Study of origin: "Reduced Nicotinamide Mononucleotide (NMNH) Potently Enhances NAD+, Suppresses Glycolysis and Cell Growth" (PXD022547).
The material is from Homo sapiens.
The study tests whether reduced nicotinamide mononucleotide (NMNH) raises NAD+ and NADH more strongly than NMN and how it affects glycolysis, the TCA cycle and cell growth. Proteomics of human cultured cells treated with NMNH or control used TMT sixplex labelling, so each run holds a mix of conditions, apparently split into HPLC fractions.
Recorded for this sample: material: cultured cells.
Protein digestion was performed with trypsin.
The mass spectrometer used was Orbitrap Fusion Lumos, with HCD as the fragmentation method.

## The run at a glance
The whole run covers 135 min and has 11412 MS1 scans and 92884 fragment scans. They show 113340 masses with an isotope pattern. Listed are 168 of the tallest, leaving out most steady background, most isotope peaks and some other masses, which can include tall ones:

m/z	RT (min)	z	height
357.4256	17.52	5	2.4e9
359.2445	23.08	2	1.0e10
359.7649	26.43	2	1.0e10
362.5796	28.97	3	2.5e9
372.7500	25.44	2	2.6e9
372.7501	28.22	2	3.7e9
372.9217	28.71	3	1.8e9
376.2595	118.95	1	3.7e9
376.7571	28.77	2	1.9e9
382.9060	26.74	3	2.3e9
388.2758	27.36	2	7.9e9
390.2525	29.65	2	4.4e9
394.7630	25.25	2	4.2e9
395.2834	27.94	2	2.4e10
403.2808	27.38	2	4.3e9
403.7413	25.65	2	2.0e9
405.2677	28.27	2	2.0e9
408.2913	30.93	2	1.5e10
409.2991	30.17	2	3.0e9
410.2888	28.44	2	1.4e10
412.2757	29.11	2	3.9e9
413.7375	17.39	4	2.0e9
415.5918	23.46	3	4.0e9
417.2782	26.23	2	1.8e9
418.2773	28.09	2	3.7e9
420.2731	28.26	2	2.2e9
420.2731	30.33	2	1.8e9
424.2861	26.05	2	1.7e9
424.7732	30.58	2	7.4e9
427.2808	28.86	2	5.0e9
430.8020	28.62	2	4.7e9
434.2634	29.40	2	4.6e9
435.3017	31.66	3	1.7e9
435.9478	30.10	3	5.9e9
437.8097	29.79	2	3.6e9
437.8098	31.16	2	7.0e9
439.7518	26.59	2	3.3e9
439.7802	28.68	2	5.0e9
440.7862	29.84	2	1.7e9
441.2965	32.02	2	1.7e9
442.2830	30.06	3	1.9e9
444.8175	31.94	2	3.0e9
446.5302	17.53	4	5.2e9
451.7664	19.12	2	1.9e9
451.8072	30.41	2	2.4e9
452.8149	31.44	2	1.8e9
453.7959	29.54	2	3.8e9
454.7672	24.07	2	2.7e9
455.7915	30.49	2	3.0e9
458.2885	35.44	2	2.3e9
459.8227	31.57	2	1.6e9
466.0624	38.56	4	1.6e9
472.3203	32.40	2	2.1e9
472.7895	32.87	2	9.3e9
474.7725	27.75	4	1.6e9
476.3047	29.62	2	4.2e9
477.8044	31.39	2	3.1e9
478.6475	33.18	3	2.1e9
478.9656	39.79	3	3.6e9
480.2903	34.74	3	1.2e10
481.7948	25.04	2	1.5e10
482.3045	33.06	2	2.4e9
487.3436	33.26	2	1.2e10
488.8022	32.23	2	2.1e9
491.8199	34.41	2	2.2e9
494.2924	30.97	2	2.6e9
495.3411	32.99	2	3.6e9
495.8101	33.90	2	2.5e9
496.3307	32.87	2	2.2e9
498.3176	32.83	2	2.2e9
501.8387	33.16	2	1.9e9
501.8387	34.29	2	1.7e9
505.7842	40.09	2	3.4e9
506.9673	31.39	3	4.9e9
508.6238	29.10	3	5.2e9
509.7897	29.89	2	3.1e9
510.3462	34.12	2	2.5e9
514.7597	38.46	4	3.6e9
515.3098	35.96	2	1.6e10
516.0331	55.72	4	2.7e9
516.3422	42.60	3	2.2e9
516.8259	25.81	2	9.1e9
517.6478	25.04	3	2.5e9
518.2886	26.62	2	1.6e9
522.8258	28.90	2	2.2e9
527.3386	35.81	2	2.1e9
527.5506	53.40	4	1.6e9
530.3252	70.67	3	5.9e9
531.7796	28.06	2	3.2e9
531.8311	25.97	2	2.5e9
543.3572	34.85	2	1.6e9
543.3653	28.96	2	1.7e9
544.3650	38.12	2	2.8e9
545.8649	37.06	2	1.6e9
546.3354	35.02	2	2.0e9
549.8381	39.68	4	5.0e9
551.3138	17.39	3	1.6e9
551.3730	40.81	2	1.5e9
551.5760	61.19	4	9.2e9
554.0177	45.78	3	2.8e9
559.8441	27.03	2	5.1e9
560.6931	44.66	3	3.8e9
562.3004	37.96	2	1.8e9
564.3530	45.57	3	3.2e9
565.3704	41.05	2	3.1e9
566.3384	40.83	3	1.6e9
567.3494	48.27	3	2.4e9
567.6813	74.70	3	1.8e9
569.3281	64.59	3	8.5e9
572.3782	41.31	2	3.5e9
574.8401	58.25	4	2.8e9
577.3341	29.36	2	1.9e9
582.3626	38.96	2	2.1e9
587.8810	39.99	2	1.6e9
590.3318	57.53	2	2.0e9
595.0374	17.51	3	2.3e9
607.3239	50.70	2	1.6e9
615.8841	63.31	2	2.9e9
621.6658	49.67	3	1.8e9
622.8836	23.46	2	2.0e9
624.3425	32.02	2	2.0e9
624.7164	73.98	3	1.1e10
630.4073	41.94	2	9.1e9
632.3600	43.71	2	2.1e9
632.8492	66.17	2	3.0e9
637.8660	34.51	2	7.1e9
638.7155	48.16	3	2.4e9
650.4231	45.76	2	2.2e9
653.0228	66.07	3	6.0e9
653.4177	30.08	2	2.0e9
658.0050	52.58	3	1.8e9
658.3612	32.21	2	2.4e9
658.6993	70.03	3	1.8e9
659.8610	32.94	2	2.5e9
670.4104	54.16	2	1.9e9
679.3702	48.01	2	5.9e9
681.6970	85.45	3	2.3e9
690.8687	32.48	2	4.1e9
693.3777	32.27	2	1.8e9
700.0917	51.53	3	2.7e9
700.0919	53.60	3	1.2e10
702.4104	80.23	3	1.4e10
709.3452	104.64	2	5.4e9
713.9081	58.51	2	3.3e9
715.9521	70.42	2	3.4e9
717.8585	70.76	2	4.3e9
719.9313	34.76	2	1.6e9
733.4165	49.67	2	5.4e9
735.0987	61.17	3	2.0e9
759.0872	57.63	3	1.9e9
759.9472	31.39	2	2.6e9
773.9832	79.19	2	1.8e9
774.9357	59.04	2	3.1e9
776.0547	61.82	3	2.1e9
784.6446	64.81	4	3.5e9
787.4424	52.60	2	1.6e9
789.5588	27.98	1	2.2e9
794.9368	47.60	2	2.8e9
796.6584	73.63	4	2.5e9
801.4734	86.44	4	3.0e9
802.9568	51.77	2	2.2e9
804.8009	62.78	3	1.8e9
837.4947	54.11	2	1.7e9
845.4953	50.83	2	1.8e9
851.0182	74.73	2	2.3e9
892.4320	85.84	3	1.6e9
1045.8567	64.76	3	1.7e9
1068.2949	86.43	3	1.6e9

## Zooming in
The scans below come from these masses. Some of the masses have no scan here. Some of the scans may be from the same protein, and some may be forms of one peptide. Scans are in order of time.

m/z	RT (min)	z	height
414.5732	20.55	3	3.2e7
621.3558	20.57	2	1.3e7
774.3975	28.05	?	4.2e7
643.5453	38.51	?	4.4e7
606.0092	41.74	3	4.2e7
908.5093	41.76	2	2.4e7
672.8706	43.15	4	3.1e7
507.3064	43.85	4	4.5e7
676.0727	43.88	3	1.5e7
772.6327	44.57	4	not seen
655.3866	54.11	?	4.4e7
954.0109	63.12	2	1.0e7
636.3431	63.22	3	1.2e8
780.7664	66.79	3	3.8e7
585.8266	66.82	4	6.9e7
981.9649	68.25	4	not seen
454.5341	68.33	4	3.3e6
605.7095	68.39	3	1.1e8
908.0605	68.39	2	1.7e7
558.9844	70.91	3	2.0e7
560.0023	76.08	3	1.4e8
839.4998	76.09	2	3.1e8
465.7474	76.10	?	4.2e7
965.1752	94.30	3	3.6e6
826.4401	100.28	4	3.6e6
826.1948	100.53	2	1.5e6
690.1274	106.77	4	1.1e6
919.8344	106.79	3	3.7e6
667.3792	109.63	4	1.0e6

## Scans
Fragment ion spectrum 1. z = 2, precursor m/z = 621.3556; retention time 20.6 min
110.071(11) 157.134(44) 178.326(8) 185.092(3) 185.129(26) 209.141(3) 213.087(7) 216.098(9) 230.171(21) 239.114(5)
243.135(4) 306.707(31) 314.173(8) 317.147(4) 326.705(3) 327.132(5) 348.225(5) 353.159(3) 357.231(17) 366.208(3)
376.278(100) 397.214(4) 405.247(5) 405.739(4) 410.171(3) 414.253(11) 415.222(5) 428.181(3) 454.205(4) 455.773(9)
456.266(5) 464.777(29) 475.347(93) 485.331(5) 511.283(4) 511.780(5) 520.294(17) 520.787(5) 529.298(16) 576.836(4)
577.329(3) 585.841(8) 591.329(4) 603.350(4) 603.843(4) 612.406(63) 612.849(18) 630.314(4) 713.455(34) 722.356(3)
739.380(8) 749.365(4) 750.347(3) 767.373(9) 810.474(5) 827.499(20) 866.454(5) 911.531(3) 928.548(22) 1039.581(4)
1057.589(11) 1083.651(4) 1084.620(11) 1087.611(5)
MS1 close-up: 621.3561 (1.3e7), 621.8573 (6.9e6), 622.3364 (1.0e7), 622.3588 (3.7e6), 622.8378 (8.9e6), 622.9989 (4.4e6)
Annotated peaks: 110.071 immonium H; 157.134 a2+; 185.129 b2+; 216.098 internal TN; 230.171 whole tag; 239.114 internal TH; 243.135 internal LE; 314.173 b3+; 317.147 internal TNT; 348.225 y4-H2O++; 353.159 internal NTH; 357.231 y4++; 376.278 y1+; 397.214 b4-H2O+; 405.247 y5-H2O++; 405.739 y5-NH3++; 414.253 y5++; 415.222 b4+; 454.205 internal TNTH; 455.773 y6-H2O++; 456.266 y6-NH3++; 464.777 y6++; 475.347 y2+; 520.294 y7-H2O++; 520.787 y7-NH3++; 529.298 y7++; 576.836 y8-H2O++; 577.329 y8-NH3++; 585.841 y8++; 612.406 y3+; 612.849 precursor-NH3++; 630.314 b6+; 713.455 y4+; 739.380 a7+; 749.365 b7-H2O+; 750.347 b7-NH3+; 767.373 b7+; 810.474 y5-NH3+; 827.499 y5+; 928.548 y6+; 1039.581 y7-H2O+; 1057.589 y7+
Sequence: ALETNTHVK(tmt) [very strong]
From: Tropomodulin-3 (TMOD3, Q9NYL9) (or a close relative)

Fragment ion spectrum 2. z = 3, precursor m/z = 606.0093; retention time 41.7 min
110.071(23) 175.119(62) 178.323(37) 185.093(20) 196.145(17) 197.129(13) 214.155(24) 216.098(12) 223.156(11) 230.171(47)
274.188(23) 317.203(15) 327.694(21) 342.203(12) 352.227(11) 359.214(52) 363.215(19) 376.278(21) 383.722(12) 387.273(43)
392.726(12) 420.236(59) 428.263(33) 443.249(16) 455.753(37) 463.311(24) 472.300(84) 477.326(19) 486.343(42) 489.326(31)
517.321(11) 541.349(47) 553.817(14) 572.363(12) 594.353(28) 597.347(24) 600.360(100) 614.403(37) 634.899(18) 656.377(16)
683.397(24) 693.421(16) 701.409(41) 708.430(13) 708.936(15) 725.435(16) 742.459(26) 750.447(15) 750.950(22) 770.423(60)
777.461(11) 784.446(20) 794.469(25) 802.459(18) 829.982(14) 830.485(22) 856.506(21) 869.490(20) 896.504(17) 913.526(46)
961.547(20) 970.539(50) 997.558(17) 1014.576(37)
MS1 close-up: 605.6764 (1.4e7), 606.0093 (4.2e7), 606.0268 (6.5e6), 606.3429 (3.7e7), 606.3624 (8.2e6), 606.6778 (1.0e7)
Annotated peaks: 175.119 y1+; 230.171 whole tag; 274.188 y2+; 359.214 b1+; 387.273 y3+; 472.300 b2+; 486.343 y4+; 572.363 a3+; 600.360 b3+; 614.403 y5+; 683.397 b4-H2O+; 701.409 b4+; 725.435 y6-NH3+; 742.459 y6+; 784.446 b5-H2O+; 802.459 b5+; 856.506 y7+; 896.504 y8-NH3+; 913.526 y8+; 997.558 y9-NH3+; 1014.576 y9+
Sequence: (tmt)-EIQTTTGNQQVLVR [very strong]
From: Retinol dehydrogenase 11 (RDH11, Q8TC12)

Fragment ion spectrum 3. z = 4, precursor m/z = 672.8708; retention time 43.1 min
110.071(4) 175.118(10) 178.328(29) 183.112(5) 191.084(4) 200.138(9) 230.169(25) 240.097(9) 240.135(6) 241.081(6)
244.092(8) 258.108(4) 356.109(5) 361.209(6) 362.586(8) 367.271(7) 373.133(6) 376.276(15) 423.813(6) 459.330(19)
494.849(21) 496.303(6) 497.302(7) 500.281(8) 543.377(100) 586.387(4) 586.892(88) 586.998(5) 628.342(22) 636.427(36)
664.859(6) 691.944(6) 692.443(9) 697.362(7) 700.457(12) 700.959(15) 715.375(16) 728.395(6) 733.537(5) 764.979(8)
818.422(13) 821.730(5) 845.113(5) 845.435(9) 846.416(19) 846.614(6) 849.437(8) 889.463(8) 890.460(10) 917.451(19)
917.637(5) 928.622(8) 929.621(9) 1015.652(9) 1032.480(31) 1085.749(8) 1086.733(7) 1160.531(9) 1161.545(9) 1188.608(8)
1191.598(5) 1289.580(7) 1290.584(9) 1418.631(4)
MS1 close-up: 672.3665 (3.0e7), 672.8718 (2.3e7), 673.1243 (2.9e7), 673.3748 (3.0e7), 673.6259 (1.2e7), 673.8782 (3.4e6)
Annotated peaks: 230.169 whole tag; 240.097 internal QE-H2O; 240.135 internal PAA; 244.092 internal DQ; 258.108 internal QE; 362.586 y6+++; 367.271 y2++; 373.133 internal DQE; 376.276 y1+; 423.813 y3++; 459.330 y4++; 494.849 y5++; 500.281 b4+; 543.377 y6++; 586.892 y7++; 628.342 b5+; 636.427 y8++; 691.944 y9-NH3++; 692.443 y9-NH3++ 13C; 697.362 b6-H2O+; 700.457 y9++; 700.959 y9++ 13C; 715.375 b6+; 733.537 y2+; 764.979 y10++; 818.422 a7+; 846.416 b7+; 846.614 y3+; 917.451 b8+; 1032.480 b9+; 1085.749 y6+; 1160.531 b10+; 1289.580 b11+; 1290.584 b11+ 13C
Sequence: TRELQSMADQEQVSPAAIK(tmt)K(tmt) [very strong]
From: Pyrroline-5-carboxylate reductase 1, mitochondrial (PYCR1, P32322)

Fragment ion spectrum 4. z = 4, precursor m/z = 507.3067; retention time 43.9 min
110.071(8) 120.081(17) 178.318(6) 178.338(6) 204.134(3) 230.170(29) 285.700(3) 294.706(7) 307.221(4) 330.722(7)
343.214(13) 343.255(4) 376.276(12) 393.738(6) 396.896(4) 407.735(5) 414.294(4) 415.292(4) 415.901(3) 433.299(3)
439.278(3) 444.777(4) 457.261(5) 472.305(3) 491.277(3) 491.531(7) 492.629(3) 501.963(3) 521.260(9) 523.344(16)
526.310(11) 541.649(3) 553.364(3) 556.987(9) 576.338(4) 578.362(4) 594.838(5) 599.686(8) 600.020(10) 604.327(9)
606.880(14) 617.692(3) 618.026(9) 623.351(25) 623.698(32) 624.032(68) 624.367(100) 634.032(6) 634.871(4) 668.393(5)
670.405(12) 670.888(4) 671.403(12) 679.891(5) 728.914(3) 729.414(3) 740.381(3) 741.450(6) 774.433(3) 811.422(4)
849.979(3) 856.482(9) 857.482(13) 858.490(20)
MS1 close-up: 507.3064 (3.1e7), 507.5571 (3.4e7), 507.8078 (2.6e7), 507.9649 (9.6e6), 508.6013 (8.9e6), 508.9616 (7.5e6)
Annotated peaks: 120.081 immonium F; 230.170 whole tag; 285.700 b3++; 343.214 b4++; 343.255 b1+; 376.276 y1+; 407.735 b5++; 414.294 b2+; 472.305 internal GGK(tmt); 501.963 b10+++; 523.344 y2+; 553.364 b3-NH3+; 606.880 y7++; 634.871 b8-NH3++; 668.393 b4-NH3+; 671.403 y8++; 728.914 y9++; 729.414 y9++ 13C; 741.450 y4+
Sequence: (tmt)-IARDEGGK(tmt)AFFK(tmt) [very strong]
From: ADP/ATP translocase 2 (SLC25A5, P05141)

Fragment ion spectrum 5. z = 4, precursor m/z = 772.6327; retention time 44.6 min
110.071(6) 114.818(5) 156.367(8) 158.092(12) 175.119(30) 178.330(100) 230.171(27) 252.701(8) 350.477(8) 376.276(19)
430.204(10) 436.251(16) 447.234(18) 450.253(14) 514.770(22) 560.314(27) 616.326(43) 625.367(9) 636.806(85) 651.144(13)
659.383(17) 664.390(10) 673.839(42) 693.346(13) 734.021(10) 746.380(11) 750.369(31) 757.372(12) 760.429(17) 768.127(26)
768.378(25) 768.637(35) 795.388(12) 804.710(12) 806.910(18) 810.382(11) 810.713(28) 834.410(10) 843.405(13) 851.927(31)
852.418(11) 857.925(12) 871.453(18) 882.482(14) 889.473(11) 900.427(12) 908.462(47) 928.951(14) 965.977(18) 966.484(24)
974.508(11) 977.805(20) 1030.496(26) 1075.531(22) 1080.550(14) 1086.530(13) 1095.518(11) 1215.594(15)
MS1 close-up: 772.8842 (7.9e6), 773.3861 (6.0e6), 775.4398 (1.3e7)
Annotated peaks: 158.092 y1-NH3+; 175.119 y1+; 230.171 whole tag; 430.204 y5-NH3+; 447.234 y5+; 450.253 b5++; 514.770 b6++; 560.314 y6+; 616.326 y12++; 625.367 b3-NH3+; 636.806 b8++; 659.383 y7+; 673.839 y13++; 693.346 b9++; 750.369 b10++; 760.429 y8+; 768.127 precursor-H2O++++; 768.378 precursor-NH3++++; 806.910 b11++; 810.382 b18+++; 810.713 b18+++ 13C; 843.405 b19+++; 851.927 y16++; 871.453 y9-H2O+; 889.473 y9+; 908.462 y17++; 928.951 b13++; 965.977 y18++; 966.484 y18++ 13C; 1030.496 y19++; 1075.531 y11+
Sequence: (tmt)-RQQQEEEDLNLEDRGEETVLGGGTR [very strong]
From: G patch domain-containing protein 4 (GPATCH4, Q5T3I0)

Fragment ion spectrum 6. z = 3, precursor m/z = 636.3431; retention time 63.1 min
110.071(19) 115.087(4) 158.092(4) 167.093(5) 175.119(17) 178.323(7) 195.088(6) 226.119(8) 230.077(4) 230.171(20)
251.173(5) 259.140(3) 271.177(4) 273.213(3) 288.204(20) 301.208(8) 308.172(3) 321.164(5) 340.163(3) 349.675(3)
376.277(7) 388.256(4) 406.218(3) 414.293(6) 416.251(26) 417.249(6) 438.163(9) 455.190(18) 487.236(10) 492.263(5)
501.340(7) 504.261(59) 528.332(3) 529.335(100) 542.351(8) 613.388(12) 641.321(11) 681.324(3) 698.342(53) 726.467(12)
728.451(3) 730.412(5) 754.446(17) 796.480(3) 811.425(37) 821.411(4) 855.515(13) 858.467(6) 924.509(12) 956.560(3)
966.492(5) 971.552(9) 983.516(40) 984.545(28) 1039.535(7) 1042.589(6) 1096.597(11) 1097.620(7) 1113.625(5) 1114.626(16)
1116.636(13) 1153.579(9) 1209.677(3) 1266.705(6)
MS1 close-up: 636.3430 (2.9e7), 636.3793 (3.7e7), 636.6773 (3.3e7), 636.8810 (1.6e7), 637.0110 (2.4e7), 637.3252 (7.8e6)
Annotated peaks: 110.071 immonium H; 158.092 y1-NH3+; 167.093 internal GH-CO; 175.119 y1+; 195.088 internal GH; 226.119 internal PQ; 230.077 internal ND; 230.171 whole tag; 259.140 y2-NH3+; 308.172 internal LGH; 321.164 y5++; 340.163 internal PQN; 349.675 y6++; 388.256 a1+; 406.218 y7++; 416.251 b1+; 455.190 internal PQND; 487.236 y4-NH3+; 501.340 a2+; 504.261 y4+; 529.335 b2+; 641.321 y5+; 698.342 y6+; 754.446 b4+; 811.425 y7+; 924.509 y8+; 966.492 b6-NH3+; 983.516 b6+; 1039.535 y9+; 1096.597 b7+; 1153.579 y10+; 1209.677 b8+; 1266.705 b9+
Sequence: (tmt)-WLPQNDLLGHPMTR [very strong]
From: UDP-glucuronosyltransferase 1A7 (UGT1A7, Q9HAW7) (or a close relative)
Likely interfering peptide: (tmt)-ALQALEELR (2+, m/z 636.38): 288.204 y2+; 414.293 b2+; 417.249 y3+; 542.351 b3+; 613.388 b4+; 726.467 b5+; 730.412 y6+; 855.515 b6+; 858.467 y7+; 971.552 y8+

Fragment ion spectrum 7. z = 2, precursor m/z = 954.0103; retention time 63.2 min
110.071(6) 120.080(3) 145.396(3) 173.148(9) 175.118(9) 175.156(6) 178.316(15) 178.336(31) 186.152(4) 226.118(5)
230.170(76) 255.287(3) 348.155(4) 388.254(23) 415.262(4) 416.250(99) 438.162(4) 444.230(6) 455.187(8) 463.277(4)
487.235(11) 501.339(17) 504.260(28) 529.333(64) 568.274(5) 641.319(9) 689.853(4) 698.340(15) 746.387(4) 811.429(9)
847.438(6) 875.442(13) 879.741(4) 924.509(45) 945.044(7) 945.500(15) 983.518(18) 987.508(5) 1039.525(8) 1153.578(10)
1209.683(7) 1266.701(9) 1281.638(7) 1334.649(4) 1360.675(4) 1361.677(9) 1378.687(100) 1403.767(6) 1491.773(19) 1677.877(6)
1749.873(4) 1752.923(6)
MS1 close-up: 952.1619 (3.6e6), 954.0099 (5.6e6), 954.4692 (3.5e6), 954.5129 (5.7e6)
Same neutral mass as scan 6, in a different charge state and at about the same time. Recurring here: scan 6's b9+, y1+, y4+, y5+, y6+, y7+, y8+ and y10+.
Annotated peaks: 110.071 immonium H; 175.118 y1+; 226.118 internal PQ; 230.170 whole tag; 388.254 a1+; 416.250 b1+; 455.187 internal PQND; 487.235 y4-NH3+; 501.339 a2+; 504.260 y4+; 529.333 b2+; 568.274 internal PQNDL; 641.319 y5+; 689.853 y12++; 698.340 y6+; 746.387 y13++; 811.429 y7+; 924.509 y8+; 945.500 precursor-NH3++; 983.518 b6+; 1153.578 y10+; 1209.683 b8+; 1266.701 b9+; 1281.638 y11+; 1360.675 y12-H2O+; 1378.687 y12+; 1403.767 b10+; 1491.773 y13+
Sequence: (tmt)-WLPQNDLLGHPMTR [very strong]
From: UDP-glucuronosyltransferase 1A7 (UGT1A7, Q9HAW7) (or a close relative)

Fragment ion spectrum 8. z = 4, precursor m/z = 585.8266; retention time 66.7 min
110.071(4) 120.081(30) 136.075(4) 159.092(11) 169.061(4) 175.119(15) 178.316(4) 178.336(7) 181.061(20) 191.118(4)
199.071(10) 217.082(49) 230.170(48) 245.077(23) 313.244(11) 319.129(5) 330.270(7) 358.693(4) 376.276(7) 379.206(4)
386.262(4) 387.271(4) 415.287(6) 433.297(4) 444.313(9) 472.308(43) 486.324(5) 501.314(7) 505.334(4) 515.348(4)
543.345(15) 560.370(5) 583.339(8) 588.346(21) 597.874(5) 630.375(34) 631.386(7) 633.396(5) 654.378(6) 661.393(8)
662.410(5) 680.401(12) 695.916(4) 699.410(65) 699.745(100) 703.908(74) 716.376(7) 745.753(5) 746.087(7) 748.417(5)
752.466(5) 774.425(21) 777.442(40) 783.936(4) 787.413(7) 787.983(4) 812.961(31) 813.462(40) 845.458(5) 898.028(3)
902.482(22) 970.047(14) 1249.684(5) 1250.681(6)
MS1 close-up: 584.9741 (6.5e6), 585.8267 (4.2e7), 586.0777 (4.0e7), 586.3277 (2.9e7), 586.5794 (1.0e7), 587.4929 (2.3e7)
Annotated peaks: 120.081 immonium F; 159.092 immonium W; 175.119 y1+; 217.082 a2+; 230.170 whole tag; 245.077 b2+; 358.693 b5++; 379.206 y6-NH3++; 387.271 y3+; 415.287 internal GK(tmt); 472.308 internal GGK(tmt); 486.324 internal GK(tmt)A; 501.314 y4+; 505.334 internal FK(tmt); 543.345 internal GGK(tmt)A; 588.346 y5+; 630.375 y9++; 633.396 internal GK(tmt)AF; 661.393 y13+++; 680.401 y14+++; 699.410 y15+++; 699.745 y15+++ 13C; 703.908 y10++; 716.376 b5+; 748.417 b10++; 774.425 y6+; 777.442 y11++; 783.936 b11++; 787.413 b6+; 812.961 y12++; 813.462 y12++ 13C; 845.458 y7+; 902.482 y8+
Sequence: DEGGK(tmt)AFFK(tmt)GAWSNVLR [very strong]
From: ADP/ATP translocase 2 (SLC25A5, P05141) (or a close relative)

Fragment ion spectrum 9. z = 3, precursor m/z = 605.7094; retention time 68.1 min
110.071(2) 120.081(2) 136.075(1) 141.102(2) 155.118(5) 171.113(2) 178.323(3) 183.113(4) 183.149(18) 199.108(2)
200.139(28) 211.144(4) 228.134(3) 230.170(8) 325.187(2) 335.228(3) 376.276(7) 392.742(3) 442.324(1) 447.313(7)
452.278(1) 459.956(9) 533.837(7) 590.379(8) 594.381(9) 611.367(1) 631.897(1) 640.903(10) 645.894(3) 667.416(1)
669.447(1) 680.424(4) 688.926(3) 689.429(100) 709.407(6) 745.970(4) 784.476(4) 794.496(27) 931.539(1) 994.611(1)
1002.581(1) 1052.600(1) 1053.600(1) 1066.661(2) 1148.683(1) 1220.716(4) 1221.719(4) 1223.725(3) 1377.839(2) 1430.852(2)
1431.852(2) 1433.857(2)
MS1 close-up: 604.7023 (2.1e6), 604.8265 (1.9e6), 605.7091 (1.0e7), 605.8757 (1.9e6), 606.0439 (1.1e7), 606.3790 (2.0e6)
Annotated peaks: 120.081 immonium F; 171.113 internal PT-CO; 183.149 internal IP-CO; 199.108 internal PT; 200.139 a2+; 211.144 internal IP; 228.134 b2+; 230.170 whole tag; 325.187 b3+; 376.276 y1+; 447.313 y2+; 533.837 y5++; 590.379 y6++; 594.381 y3+; 631.897 y7-H2O++; 640.903 y7++; 669.447 internal PTLK(tmt); 680.424 y8-H2O++; 689.429 y8++; 709.407 y4+; 745.970 y9++; 784.476 internal PTLK(tmt)D; 794.496 y10++; 931.539 internal PTLK(tmt)DF; 1066.661 y5+; 1377.839 y8+
Sequence: NIPIPTLK(tmt)DFAK(tmt) [very strong]
From: Tropomodulin-3 (TMOD3, Q9NYL9)

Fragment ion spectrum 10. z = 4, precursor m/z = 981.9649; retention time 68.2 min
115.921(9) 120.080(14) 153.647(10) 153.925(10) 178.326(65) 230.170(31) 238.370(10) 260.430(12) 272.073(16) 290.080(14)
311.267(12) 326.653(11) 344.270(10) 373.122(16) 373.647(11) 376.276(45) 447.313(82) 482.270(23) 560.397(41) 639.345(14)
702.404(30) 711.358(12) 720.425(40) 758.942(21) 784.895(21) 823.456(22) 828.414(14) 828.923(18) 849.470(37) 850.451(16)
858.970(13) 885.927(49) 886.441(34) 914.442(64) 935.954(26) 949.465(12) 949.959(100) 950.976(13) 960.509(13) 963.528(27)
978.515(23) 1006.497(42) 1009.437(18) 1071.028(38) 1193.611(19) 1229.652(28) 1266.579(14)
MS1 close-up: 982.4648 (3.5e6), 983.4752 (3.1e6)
Annotated peaks: no assignments
Sequence: unidentified

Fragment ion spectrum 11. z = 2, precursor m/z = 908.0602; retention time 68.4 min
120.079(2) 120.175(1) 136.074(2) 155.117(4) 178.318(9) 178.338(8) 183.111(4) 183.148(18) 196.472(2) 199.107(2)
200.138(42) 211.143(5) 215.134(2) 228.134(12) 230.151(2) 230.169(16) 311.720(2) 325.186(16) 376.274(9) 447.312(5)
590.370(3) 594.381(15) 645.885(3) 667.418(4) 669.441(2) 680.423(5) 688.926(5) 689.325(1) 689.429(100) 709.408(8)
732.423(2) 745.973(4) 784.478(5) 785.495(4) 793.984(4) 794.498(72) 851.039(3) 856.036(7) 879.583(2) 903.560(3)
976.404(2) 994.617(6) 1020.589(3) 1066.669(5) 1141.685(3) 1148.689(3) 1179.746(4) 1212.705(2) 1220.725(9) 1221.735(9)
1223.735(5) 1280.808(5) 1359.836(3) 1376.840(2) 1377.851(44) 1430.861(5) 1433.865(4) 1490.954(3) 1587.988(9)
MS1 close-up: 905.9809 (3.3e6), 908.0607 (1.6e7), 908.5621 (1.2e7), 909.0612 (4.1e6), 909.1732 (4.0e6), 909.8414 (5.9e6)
Same neutral mass as scan 9, at another charge and at about the same time. Recurring here: that scan's y3+, y4+, y5+, y6++, y8+, y8++, y9++ and y10++.
Annotated peaks: 120.079 immonium F; 183.148 internal IP-CO; 199.107 internal PT; 200.138 a2+; 211.143 internal IP; 228.134 b2+; 230.169 whole tag; 325.186 b3+; 376.274 y1+; 447.312 y2+; 590.370 y6++; 594.381 y3+; 680.423 y8-H2O++; 689.429 y8++; 709.408 y4+; 732.423 b7-NH3+; 745.973 y9++; 784.478 internal PTLK(tmt)D; 785.495 y10-H2O++; 794.498 y10++; 851.039 y11++; 879.583 internal PIPTLK(tmt); 1066.669 y5+; 1179.746 y6+; 1221.735 b9+; 1280.808 y7+; 1359.836 y8-H2O+; 1377.851 y8+; 1490.954 y9+; 1587.988 y10+
Sequence: NIPIPTLK(tmt)DFAK(tmt) [very strong]
From: Tropomodulin-3 (TMOD3, Q9NYL9)

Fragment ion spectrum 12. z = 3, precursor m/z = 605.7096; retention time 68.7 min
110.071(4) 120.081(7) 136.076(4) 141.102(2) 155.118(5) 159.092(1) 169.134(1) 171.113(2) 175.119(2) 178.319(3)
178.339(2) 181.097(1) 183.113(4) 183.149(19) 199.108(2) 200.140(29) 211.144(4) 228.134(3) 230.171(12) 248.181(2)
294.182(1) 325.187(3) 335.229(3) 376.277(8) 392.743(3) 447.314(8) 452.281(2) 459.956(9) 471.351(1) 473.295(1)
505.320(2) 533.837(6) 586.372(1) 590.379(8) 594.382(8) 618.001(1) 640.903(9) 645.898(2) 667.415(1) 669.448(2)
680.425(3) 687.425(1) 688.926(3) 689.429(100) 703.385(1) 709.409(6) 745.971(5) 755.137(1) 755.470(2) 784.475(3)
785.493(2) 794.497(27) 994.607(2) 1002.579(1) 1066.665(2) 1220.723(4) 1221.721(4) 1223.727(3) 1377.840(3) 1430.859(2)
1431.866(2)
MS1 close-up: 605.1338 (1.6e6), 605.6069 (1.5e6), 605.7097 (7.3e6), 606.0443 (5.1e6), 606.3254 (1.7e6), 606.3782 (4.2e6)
Same precursor as scan 9. Shared peaks include scan 9's y5+, y5++, y6++, y7++, y8+, y8++, y9++ and y10++.
Annotated peaks: 120.081 immonium F; 171.113 internal PT-CO; 181.097 internal PT-H2O; 183.149 internal IP-CO; 199.108 internal PT; 200.140 a2+; 211.144 internal IP; 228.134 b2+; 230.171 whole tag; 325.187 b3+; 376.277 y1+; 447.314 y2+; 471.351 internal LK(tmt); 473.295 internal K(tmt)D; 533.837 y5++; 590.379 y6++; 594.382 y3+; 640.903 y7++; 669.448 internal PTLK(tmt); 680.425 y8-H2O++; 687.425 internal TLK(tmt)D; 689.429 y8++; 709.409 y4+; 745.971 y9++; 784.475 internal PTLK(tmt)D; 785.493 y10-H2O++; 794.497 y10++; 1066.665 y5+; 1377.840 y8+
Sequence: NIPIPTLK(tmt)DFAK(tmt) [very strong]
From: Tropomodulin-3 (TMOD3, Q9NYL9)

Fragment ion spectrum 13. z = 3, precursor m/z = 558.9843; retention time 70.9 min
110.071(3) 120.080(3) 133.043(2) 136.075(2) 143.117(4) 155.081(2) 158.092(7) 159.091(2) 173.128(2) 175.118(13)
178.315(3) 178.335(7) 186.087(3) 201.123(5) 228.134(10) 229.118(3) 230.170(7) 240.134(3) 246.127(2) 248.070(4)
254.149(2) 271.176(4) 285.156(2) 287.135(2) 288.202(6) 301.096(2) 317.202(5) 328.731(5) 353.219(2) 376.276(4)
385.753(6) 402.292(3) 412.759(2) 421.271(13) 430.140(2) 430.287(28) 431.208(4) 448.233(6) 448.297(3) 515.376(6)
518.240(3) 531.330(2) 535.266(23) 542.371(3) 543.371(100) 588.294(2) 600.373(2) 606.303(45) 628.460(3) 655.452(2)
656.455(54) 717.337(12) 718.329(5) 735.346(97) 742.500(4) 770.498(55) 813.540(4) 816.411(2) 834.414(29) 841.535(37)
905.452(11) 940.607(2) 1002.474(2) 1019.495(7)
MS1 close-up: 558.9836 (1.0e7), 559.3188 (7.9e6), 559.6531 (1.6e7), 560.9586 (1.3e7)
Annotated peaks: 133.043 immonium C(cam); 158.092 y1-NH3+; 175.118 y1+; 186.087 internal NA; 201.123 internal VE-CO; 228.134 internal IN; 229.118 internal VE; 230.170 whole tag; 248.070 internal SC(cam); 271.176 y2-NH3+; 285.156 internal NAV; 288.202 y2+; 317.202 b1+; 402.292 a2+; 430.287 b2+; 431.208 y3-NH3+; 448.233 y3+; 515.376 a3+; 518.240 y4-NH3+; 535.266 y4+; 543.371 b3+; 588.294 y5-H2O+; 606.303 y5+; 628.460 a4+; 656.455 b4+; 717.337 y6-H2O+; 735.346 y6+; 742.500 a5+; 770.498 b5+; 813.540 a6+; 816.411 y7-H2O+; 834.414 y7+; 841.535 b6+; 905.452 y8+; 940.607 b7+; 1002.474 y9-NH3+; 1019.495 y9+
Sequence: (tmt)-SLLINAVEASC(cam)IR [very strong]
From: Pyrroline-5-carboxylate reductase 1, mitochondrial (PYCR1, P32322) (or a close relative)

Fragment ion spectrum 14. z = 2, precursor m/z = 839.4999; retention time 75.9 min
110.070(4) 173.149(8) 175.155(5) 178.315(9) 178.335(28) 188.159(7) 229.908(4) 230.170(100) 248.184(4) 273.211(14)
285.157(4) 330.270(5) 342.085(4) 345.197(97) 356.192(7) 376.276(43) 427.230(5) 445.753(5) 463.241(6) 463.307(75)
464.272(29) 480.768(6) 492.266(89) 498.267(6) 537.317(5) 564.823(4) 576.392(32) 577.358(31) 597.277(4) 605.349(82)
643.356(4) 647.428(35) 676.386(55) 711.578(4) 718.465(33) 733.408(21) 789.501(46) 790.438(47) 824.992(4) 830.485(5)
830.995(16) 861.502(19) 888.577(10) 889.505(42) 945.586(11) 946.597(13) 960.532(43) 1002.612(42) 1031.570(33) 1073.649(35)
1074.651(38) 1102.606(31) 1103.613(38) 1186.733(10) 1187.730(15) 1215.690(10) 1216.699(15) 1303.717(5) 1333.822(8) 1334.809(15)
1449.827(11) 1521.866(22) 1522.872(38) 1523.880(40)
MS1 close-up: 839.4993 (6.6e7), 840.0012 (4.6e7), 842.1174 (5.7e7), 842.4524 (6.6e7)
Annotated peaks: 230.170 whole tag; 285.157 internal AGGV; 345.197 b1+; 376.276 y1+; 463.307 y2+; 464.272 a2+; 492.266 b2+; 576.392 y3+; 577.358 a3+; 605.349 b3+; 647.428 y4+; 676.386 b4+; 718.465 y5+; 733.408 b5+; 789.501 y6+; 861.502 a7+; 888.577 y7+; 889.505 b7+; 945.586 y8+; 960.532 b8+; 1002.612 y9+; 1031.570 b9+; 1073.649 y10+; 1074.651 y10+ 13C; 1102.606 b10+; 1103.613 b10+ 13C; 1186.733 y11+; 1215.690 b11+
Sequence: (tmt)-DFLAGGVAAAISK(tmt) [very strong]
From: ADP/ATP translocase 2 (SLC25A5, P05141)

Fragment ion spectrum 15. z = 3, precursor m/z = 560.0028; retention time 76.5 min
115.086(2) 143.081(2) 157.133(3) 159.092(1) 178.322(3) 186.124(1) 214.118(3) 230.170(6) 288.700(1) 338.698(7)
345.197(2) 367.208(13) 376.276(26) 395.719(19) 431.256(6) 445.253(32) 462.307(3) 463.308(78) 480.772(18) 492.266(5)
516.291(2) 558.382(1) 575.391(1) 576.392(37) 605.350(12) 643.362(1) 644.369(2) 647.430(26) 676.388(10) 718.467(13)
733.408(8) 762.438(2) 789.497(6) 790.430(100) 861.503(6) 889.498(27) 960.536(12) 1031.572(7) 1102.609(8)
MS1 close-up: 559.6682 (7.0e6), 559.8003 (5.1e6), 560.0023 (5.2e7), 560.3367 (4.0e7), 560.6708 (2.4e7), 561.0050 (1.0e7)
Same neutral mass as scan 14, in a different charge state. Shared peaks include that scan's b9+, b10+, y1+, y2+, y3+, y4+, y5+ and y6+.
Annotated peaks: 115.086 internal AA-CO; 143.081 internal AA; 214.118 internal GGV; 230.170 whole tag; 288.700 y3++; 345.197 b1+; 376.276 y1+; 463.308 y2+; 492.266 b2+; 558.382 y3-H2O+; 576.392 y3+; 605.350 b3+; 647.430 y4+; 676.388 b4+; 718.467 y5+; 733.408 b5+; 762.438 a6+; 789.497 y6+; 790.430 b6+; 861.503 a7+; 889.498 b7+; 960.536 b8+; 1031.572 b9+; 1102.609 b10+
Sequence: (tmt)-DFLAGGVAAAISK(tmt) [very strong]
From: ADP/ATP translocase 2 (SLC25A5, P05141)

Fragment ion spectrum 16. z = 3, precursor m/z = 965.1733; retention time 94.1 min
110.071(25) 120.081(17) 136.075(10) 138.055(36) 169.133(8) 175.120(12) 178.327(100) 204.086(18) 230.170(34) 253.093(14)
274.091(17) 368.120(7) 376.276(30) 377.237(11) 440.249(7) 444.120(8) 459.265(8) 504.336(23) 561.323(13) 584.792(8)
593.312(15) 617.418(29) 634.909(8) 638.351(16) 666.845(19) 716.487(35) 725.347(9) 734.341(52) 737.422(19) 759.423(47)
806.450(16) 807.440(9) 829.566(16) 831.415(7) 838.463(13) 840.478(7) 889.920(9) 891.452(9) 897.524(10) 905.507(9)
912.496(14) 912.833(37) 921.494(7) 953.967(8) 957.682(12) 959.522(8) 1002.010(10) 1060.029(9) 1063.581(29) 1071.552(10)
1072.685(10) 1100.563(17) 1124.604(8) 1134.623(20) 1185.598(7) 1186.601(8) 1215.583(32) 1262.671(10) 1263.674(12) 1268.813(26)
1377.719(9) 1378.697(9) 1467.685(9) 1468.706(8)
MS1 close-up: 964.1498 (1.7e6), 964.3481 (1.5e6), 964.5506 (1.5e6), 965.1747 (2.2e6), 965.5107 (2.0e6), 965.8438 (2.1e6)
Annotated peaks: 120.081 immonium F; 136.075 immonium Y; 175.120 y1+; 230.170 whole tag; 377.237 b1+; 459.265 y4+; 561.323 b3+; 759.423 b5+; 806.450 y7+; 838.463 b6-H2O+; 905.507 y8+; 1063.581 y10+; 1071.552 b8+; 1134.623 y11+; 1185.598 b9+; 1186.601 b9+ 13C; 1262.671 y13+; 1263.674 y13+ 13C; 1377.719 y14+
Sequence: (tmt)-FPSPTPTNNFALDGAAGTVYLAAVNR [very strong]
From: Plexin-D1 (PLXND1, Q9Y4D7)

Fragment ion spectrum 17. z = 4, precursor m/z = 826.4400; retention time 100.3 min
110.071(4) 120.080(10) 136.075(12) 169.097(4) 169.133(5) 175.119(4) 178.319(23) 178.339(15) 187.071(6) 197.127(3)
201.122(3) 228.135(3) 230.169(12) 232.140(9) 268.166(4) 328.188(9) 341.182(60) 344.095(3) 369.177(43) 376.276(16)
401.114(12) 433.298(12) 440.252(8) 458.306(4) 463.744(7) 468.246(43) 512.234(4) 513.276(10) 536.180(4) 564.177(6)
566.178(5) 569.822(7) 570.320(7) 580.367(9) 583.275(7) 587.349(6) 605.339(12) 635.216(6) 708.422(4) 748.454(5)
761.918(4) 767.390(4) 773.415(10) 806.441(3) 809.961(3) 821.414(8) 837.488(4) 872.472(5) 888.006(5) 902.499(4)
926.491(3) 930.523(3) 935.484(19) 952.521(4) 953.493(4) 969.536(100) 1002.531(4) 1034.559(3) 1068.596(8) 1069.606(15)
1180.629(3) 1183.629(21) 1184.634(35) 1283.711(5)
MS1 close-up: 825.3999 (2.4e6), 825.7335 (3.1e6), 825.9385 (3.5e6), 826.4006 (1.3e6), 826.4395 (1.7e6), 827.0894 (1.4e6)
Annotated peaks: 110.071 immonium H; 230.169 whole tag; 268.166 internal PAV; 376.276 y1+; 463.744 b6++; 468.246 y7++; 513.276 b7++; 569.822 b8++; 570.320 b8++ 13C; 605.339 b9++; 761.918 b12-H2O++; 767.390 y5+; 806.441 b13++; 821.414 y6-NH3+; 872.472 y16-NH3++; 926.491 b6+; 935.484 y7+; 1034.559 y8+; 1183.629 b21++; 1283.711 y11-H2O+
Sequence: (tmt)-THLSEEVLAMLSASSTLPAVVPAGC(cam)SSK(tmt) isolated at M+2 [moderate]
From: Pogo transposable element with ZNF domain (POGZ, Q7Z3K3), if the peptide is right

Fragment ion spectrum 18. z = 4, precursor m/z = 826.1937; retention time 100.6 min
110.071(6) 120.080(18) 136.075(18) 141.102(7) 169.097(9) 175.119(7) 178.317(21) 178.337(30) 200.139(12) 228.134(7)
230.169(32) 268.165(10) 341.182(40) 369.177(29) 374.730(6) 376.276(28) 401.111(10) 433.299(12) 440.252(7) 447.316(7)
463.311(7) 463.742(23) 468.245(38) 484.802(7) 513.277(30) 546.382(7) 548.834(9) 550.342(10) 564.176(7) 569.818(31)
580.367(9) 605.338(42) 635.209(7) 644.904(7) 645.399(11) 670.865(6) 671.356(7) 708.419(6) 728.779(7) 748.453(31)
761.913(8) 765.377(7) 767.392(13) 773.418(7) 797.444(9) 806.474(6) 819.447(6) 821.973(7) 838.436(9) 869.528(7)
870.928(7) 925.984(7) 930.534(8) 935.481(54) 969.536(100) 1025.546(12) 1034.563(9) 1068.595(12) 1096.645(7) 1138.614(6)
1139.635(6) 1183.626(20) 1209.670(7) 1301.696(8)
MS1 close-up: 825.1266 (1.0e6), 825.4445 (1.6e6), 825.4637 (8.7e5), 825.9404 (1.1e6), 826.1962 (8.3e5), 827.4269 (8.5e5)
Annotated peaks: 110.071 immonium H; 230.169 whole tag; 268.165 internal PAV; 376.276 y1+; 463.311 y2+; 463.742 b6++; 468.245 y7++; 513.277 b7++; 550.342 y3+; 569.818 b8++; 605.338 b9++; 670.865 b10++; 761.913 b12-H2O++; 767.392 y5+; 797.444 b5+; 838.436 y6+; 935.481 y7+; 1025.546 b7+; 1034.563 y8+; 1209.670 b9+; 1301.696 y11+
Sequence: (tmt)-THLSEEVLAMLSASSTLPAVVPAGC(cam)SSK(tmt) isolated at M+1 [very strong]
From: Pogo transposable element with ZNF domain (POGZ, Q7Z3K3)

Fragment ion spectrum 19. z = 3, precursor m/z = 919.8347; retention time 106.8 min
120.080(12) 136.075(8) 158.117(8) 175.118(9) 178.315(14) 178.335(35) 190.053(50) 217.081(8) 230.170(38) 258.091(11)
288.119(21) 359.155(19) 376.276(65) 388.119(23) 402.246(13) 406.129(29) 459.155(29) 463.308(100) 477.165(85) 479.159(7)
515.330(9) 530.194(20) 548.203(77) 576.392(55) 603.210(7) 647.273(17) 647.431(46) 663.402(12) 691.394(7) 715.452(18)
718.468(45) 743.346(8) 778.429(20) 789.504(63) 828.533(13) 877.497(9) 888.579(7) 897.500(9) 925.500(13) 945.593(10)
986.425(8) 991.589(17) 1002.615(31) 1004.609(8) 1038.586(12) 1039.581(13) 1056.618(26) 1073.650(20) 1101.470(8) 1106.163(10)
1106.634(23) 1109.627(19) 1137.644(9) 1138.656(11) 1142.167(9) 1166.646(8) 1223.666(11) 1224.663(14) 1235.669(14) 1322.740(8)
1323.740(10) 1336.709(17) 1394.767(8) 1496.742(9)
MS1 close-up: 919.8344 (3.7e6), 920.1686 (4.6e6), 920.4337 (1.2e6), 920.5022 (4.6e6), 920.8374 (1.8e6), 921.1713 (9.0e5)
Against scan 15, the neutral mass is about 1079.50 Da heavier. The peaks in common include scan 15's y1+, y2+, y3+, y4+, y5+ and y6+.
Annotated peaks: 120.080 immonium F; 190.053 b1+; 217.081 internal TD; 230.170 whole tag; 288.119 internal TDA; 359.155 internal TDAA; 376.276 y1+; 388.119 b3-H2O+; 406.129 b3+; 459.155 b4-H2O+; 463.308 y2+; 477.165 b4+; 530.194 b5-H2O+; 548.203 b5+; 576.392 y3+; 647.273 b6+; 647.431 y4+; 663.402 internal SFAK(tmt); 691.394 internal FAK(tmt)D; 718.468 y5+; 789.504 y6+; 888.579 y7+; 945.593 y8+; 1002.615 y9+; 1056.618 y10-NH3+; 1073.650 y10+
Sequence: (ac)-M(ox)TDAAVSFAK(tmt)DFLAGGVAAAISK(tmt) [very strong]
From: ADP/ATP translocase 2 (SLC25A5, P05141)

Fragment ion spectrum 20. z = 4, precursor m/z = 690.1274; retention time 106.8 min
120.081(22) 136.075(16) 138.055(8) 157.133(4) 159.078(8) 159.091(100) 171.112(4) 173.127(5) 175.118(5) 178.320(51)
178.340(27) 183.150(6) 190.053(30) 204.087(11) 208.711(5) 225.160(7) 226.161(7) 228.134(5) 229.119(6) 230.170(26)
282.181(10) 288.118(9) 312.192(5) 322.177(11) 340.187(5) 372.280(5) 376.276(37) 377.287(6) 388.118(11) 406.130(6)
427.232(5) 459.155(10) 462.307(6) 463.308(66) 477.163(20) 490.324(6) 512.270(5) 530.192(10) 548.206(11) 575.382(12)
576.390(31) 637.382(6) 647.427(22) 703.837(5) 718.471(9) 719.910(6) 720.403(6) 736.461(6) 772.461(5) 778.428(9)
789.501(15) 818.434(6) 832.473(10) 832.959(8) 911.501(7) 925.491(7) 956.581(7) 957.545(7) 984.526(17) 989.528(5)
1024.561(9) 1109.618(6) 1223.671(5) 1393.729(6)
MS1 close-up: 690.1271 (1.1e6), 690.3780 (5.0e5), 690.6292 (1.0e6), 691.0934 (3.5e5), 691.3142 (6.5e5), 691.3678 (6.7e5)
Same neutral mass as scan 19, in a different charge state and at about the same time. Recurring here: scan 19's b4+, b5+, y1+, y2+, y3+, y4+, y5+ and y6+.
Annotated peaks: 120.081 immonium F; 190.053 b1+; 228.134 internal GVA; 230.170 whole tag; 288.118 internal TDA; 376.276 y1+; 388.118 b3-H2O+; 406.130 b3+; 459.155 b4-H2O+; 463.308 y2+; 477.163 b4+; 530.192 b5-H2O+; 548.206 b5+; 576.390 y3+; 647.427 y4+; 703.837 b11-H2O++; 718.471 y5+; 789.501 y6+
Sequence: (ac)-M(ox)TDAAVSFAK(tmt)DFLAGGVAAAISK(tmt) [strong]
From: ADP/ATP translocase 2 (SLC25A5, P05141)

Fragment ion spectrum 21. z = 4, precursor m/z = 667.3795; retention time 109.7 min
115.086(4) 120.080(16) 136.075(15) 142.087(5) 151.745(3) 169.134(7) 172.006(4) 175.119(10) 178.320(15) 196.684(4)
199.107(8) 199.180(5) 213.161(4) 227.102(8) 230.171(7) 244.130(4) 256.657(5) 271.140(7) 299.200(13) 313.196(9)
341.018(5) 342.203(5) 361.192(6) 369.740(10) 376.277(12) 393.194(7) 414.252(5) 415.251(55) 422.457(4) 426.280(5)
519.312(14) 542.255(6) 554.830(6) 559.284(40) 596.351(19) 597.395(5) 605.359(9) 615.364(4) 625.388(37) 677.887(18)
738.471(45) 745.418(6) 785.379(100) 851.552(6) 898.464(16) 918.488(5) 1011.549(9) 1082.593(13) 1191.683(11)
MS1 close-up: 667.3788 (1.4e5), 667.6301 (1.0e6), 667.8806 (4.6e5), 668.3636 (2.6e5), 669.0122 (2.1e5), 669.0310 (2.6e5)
Annotated peaks: no assignments
Sequence: none found

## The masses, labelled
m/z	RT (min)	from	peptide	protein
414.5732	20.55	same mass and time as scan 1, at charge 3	ALETNTHVK(tmt)	TMOD3 (or a close relative)
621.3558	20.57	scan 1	ALETNTHVK(tmt)	TMOD3 (or a close relative)
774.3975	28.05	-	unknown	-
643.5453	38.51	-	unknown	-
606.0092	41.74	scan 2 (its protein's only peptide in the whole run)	(tmt)-EIQTTTGNQQVLVR	RDH11 (rests on one peptide)
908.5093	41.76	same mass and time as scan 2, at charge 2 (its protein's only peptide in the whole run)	(tmt)-EIQTTTGNQQVLVR	RDH11 (rests on one peptide)
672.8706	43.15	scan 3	TRELQSMADQEQVSPAAIK(tmt)K(tmt)	PYCR1
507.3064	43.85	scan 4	(tmt)-IARDEGGK(tmt)AFFK(tmt)	SLC25A5
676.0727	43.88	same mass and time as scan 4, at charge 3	(tmt)-IARDEGGK(tmt)AFFK(tmt)	SLC25A5
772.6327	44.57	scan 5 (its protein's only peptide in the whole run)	(tmt)-RQQQEEEDLNLEDRGEETVLGGGTR	GPATCH4 (rests on one peptide)
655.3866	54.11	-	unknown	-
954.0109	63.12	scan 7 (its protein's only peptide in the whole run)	(tmt)-WLPQNDLLGHPMTR	UGT1A7 (or a close relative) (rests on one peptide)
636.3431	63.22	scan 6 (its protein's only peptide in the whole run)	(tmt)-WLPQNDLLGHPMTR	UGT1A7 (or a close relative) (rests on one peptide)
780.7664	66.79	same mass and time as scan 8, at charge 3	DEGGK(tmt)AFFK(tmt)GAWSNVLR	SLC25A5 (or a close relative)
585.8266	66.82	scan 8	DEGGK(tmt)AFFK(tmt)GAWSNVLR	SLC25A5 (or a close relative)
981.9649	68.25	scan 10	unknown	-
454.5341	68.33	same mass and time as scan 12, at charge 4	NIPIPTLK(tmt)DFAK(tmt)	TMOD3
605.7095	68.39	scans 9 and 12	NIPIPTLK(tmt)DFAK(tmt)	TMOD3
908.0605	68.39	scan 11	NIPIPTLK(tmt)DFAK(tmt)	TMOD3
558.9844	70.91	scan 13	(tmt)-SLLINAVEASC(cam)IR	PYCR1 (or a close relative)
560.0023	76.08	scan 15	(tmt)-DFLAGGVAAAISK(tmt)	SLC25A5
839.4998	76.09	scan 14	(tmt)-DFLAGGVAAAISK(tmt)	SLC25A5
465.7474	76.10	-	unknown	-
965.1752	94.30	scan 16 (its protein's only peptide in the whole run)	(tmt)-FPSPTPTNNFALDGAAGTVYLAAVNR	PLXND1 (rests on one peptide)
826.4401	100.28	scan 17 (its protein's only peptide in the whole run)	(tmt)-THLSEEVLAMLSASSTLPAVVPAGC(cam)SSK(tmt) isolated at M+2 (uncertain)	POGZ, if the peptide is right (rests on one peptide)
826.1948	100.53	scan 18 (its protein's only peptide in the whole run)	(tmt)-THLSEEVLAMLSASSTLPAVVPAGC(cam)SSK(tmt) isolated at M+1	POGZ (rests on one peptide)
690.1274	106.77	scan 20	(ac)-M(ox)TDAAVSFAK(tmt)DFLAGGVAAAISK(tmt)	SLC25A5
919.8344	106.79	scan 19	(ac)-M(ox)TDAAVSFAK(tmt)DFLAGGVAAAISK(tmt)	SLC25A5
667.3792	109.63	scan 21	unknown	-

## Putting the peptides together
- Scans 1, 9, 11 and 12: 2 peptides of Tropomodulin-3 (TMOD3, Q9NYL9). These scans cover residues 210-230 of its 352 residues. 1 of the peptides could also come from a close relative.
- Scans 3 and 13: 2 peptides of Pyrroline-5-carboxylate reductase 1, mitochondrial (PYCR1, P32322). These scans cover residues 252-284 of its 319 residues. 1 of the peptides could also come from a close relative.
- Scans 4, 8, 14, 15, 19 and 20: 4 peptides of ADP/ATP translocase 2 (SLC25A5, P05141). These scans cover residues 1-23 and 261-280 of its 298 residues. 1 of the peptides could also come from a close relative.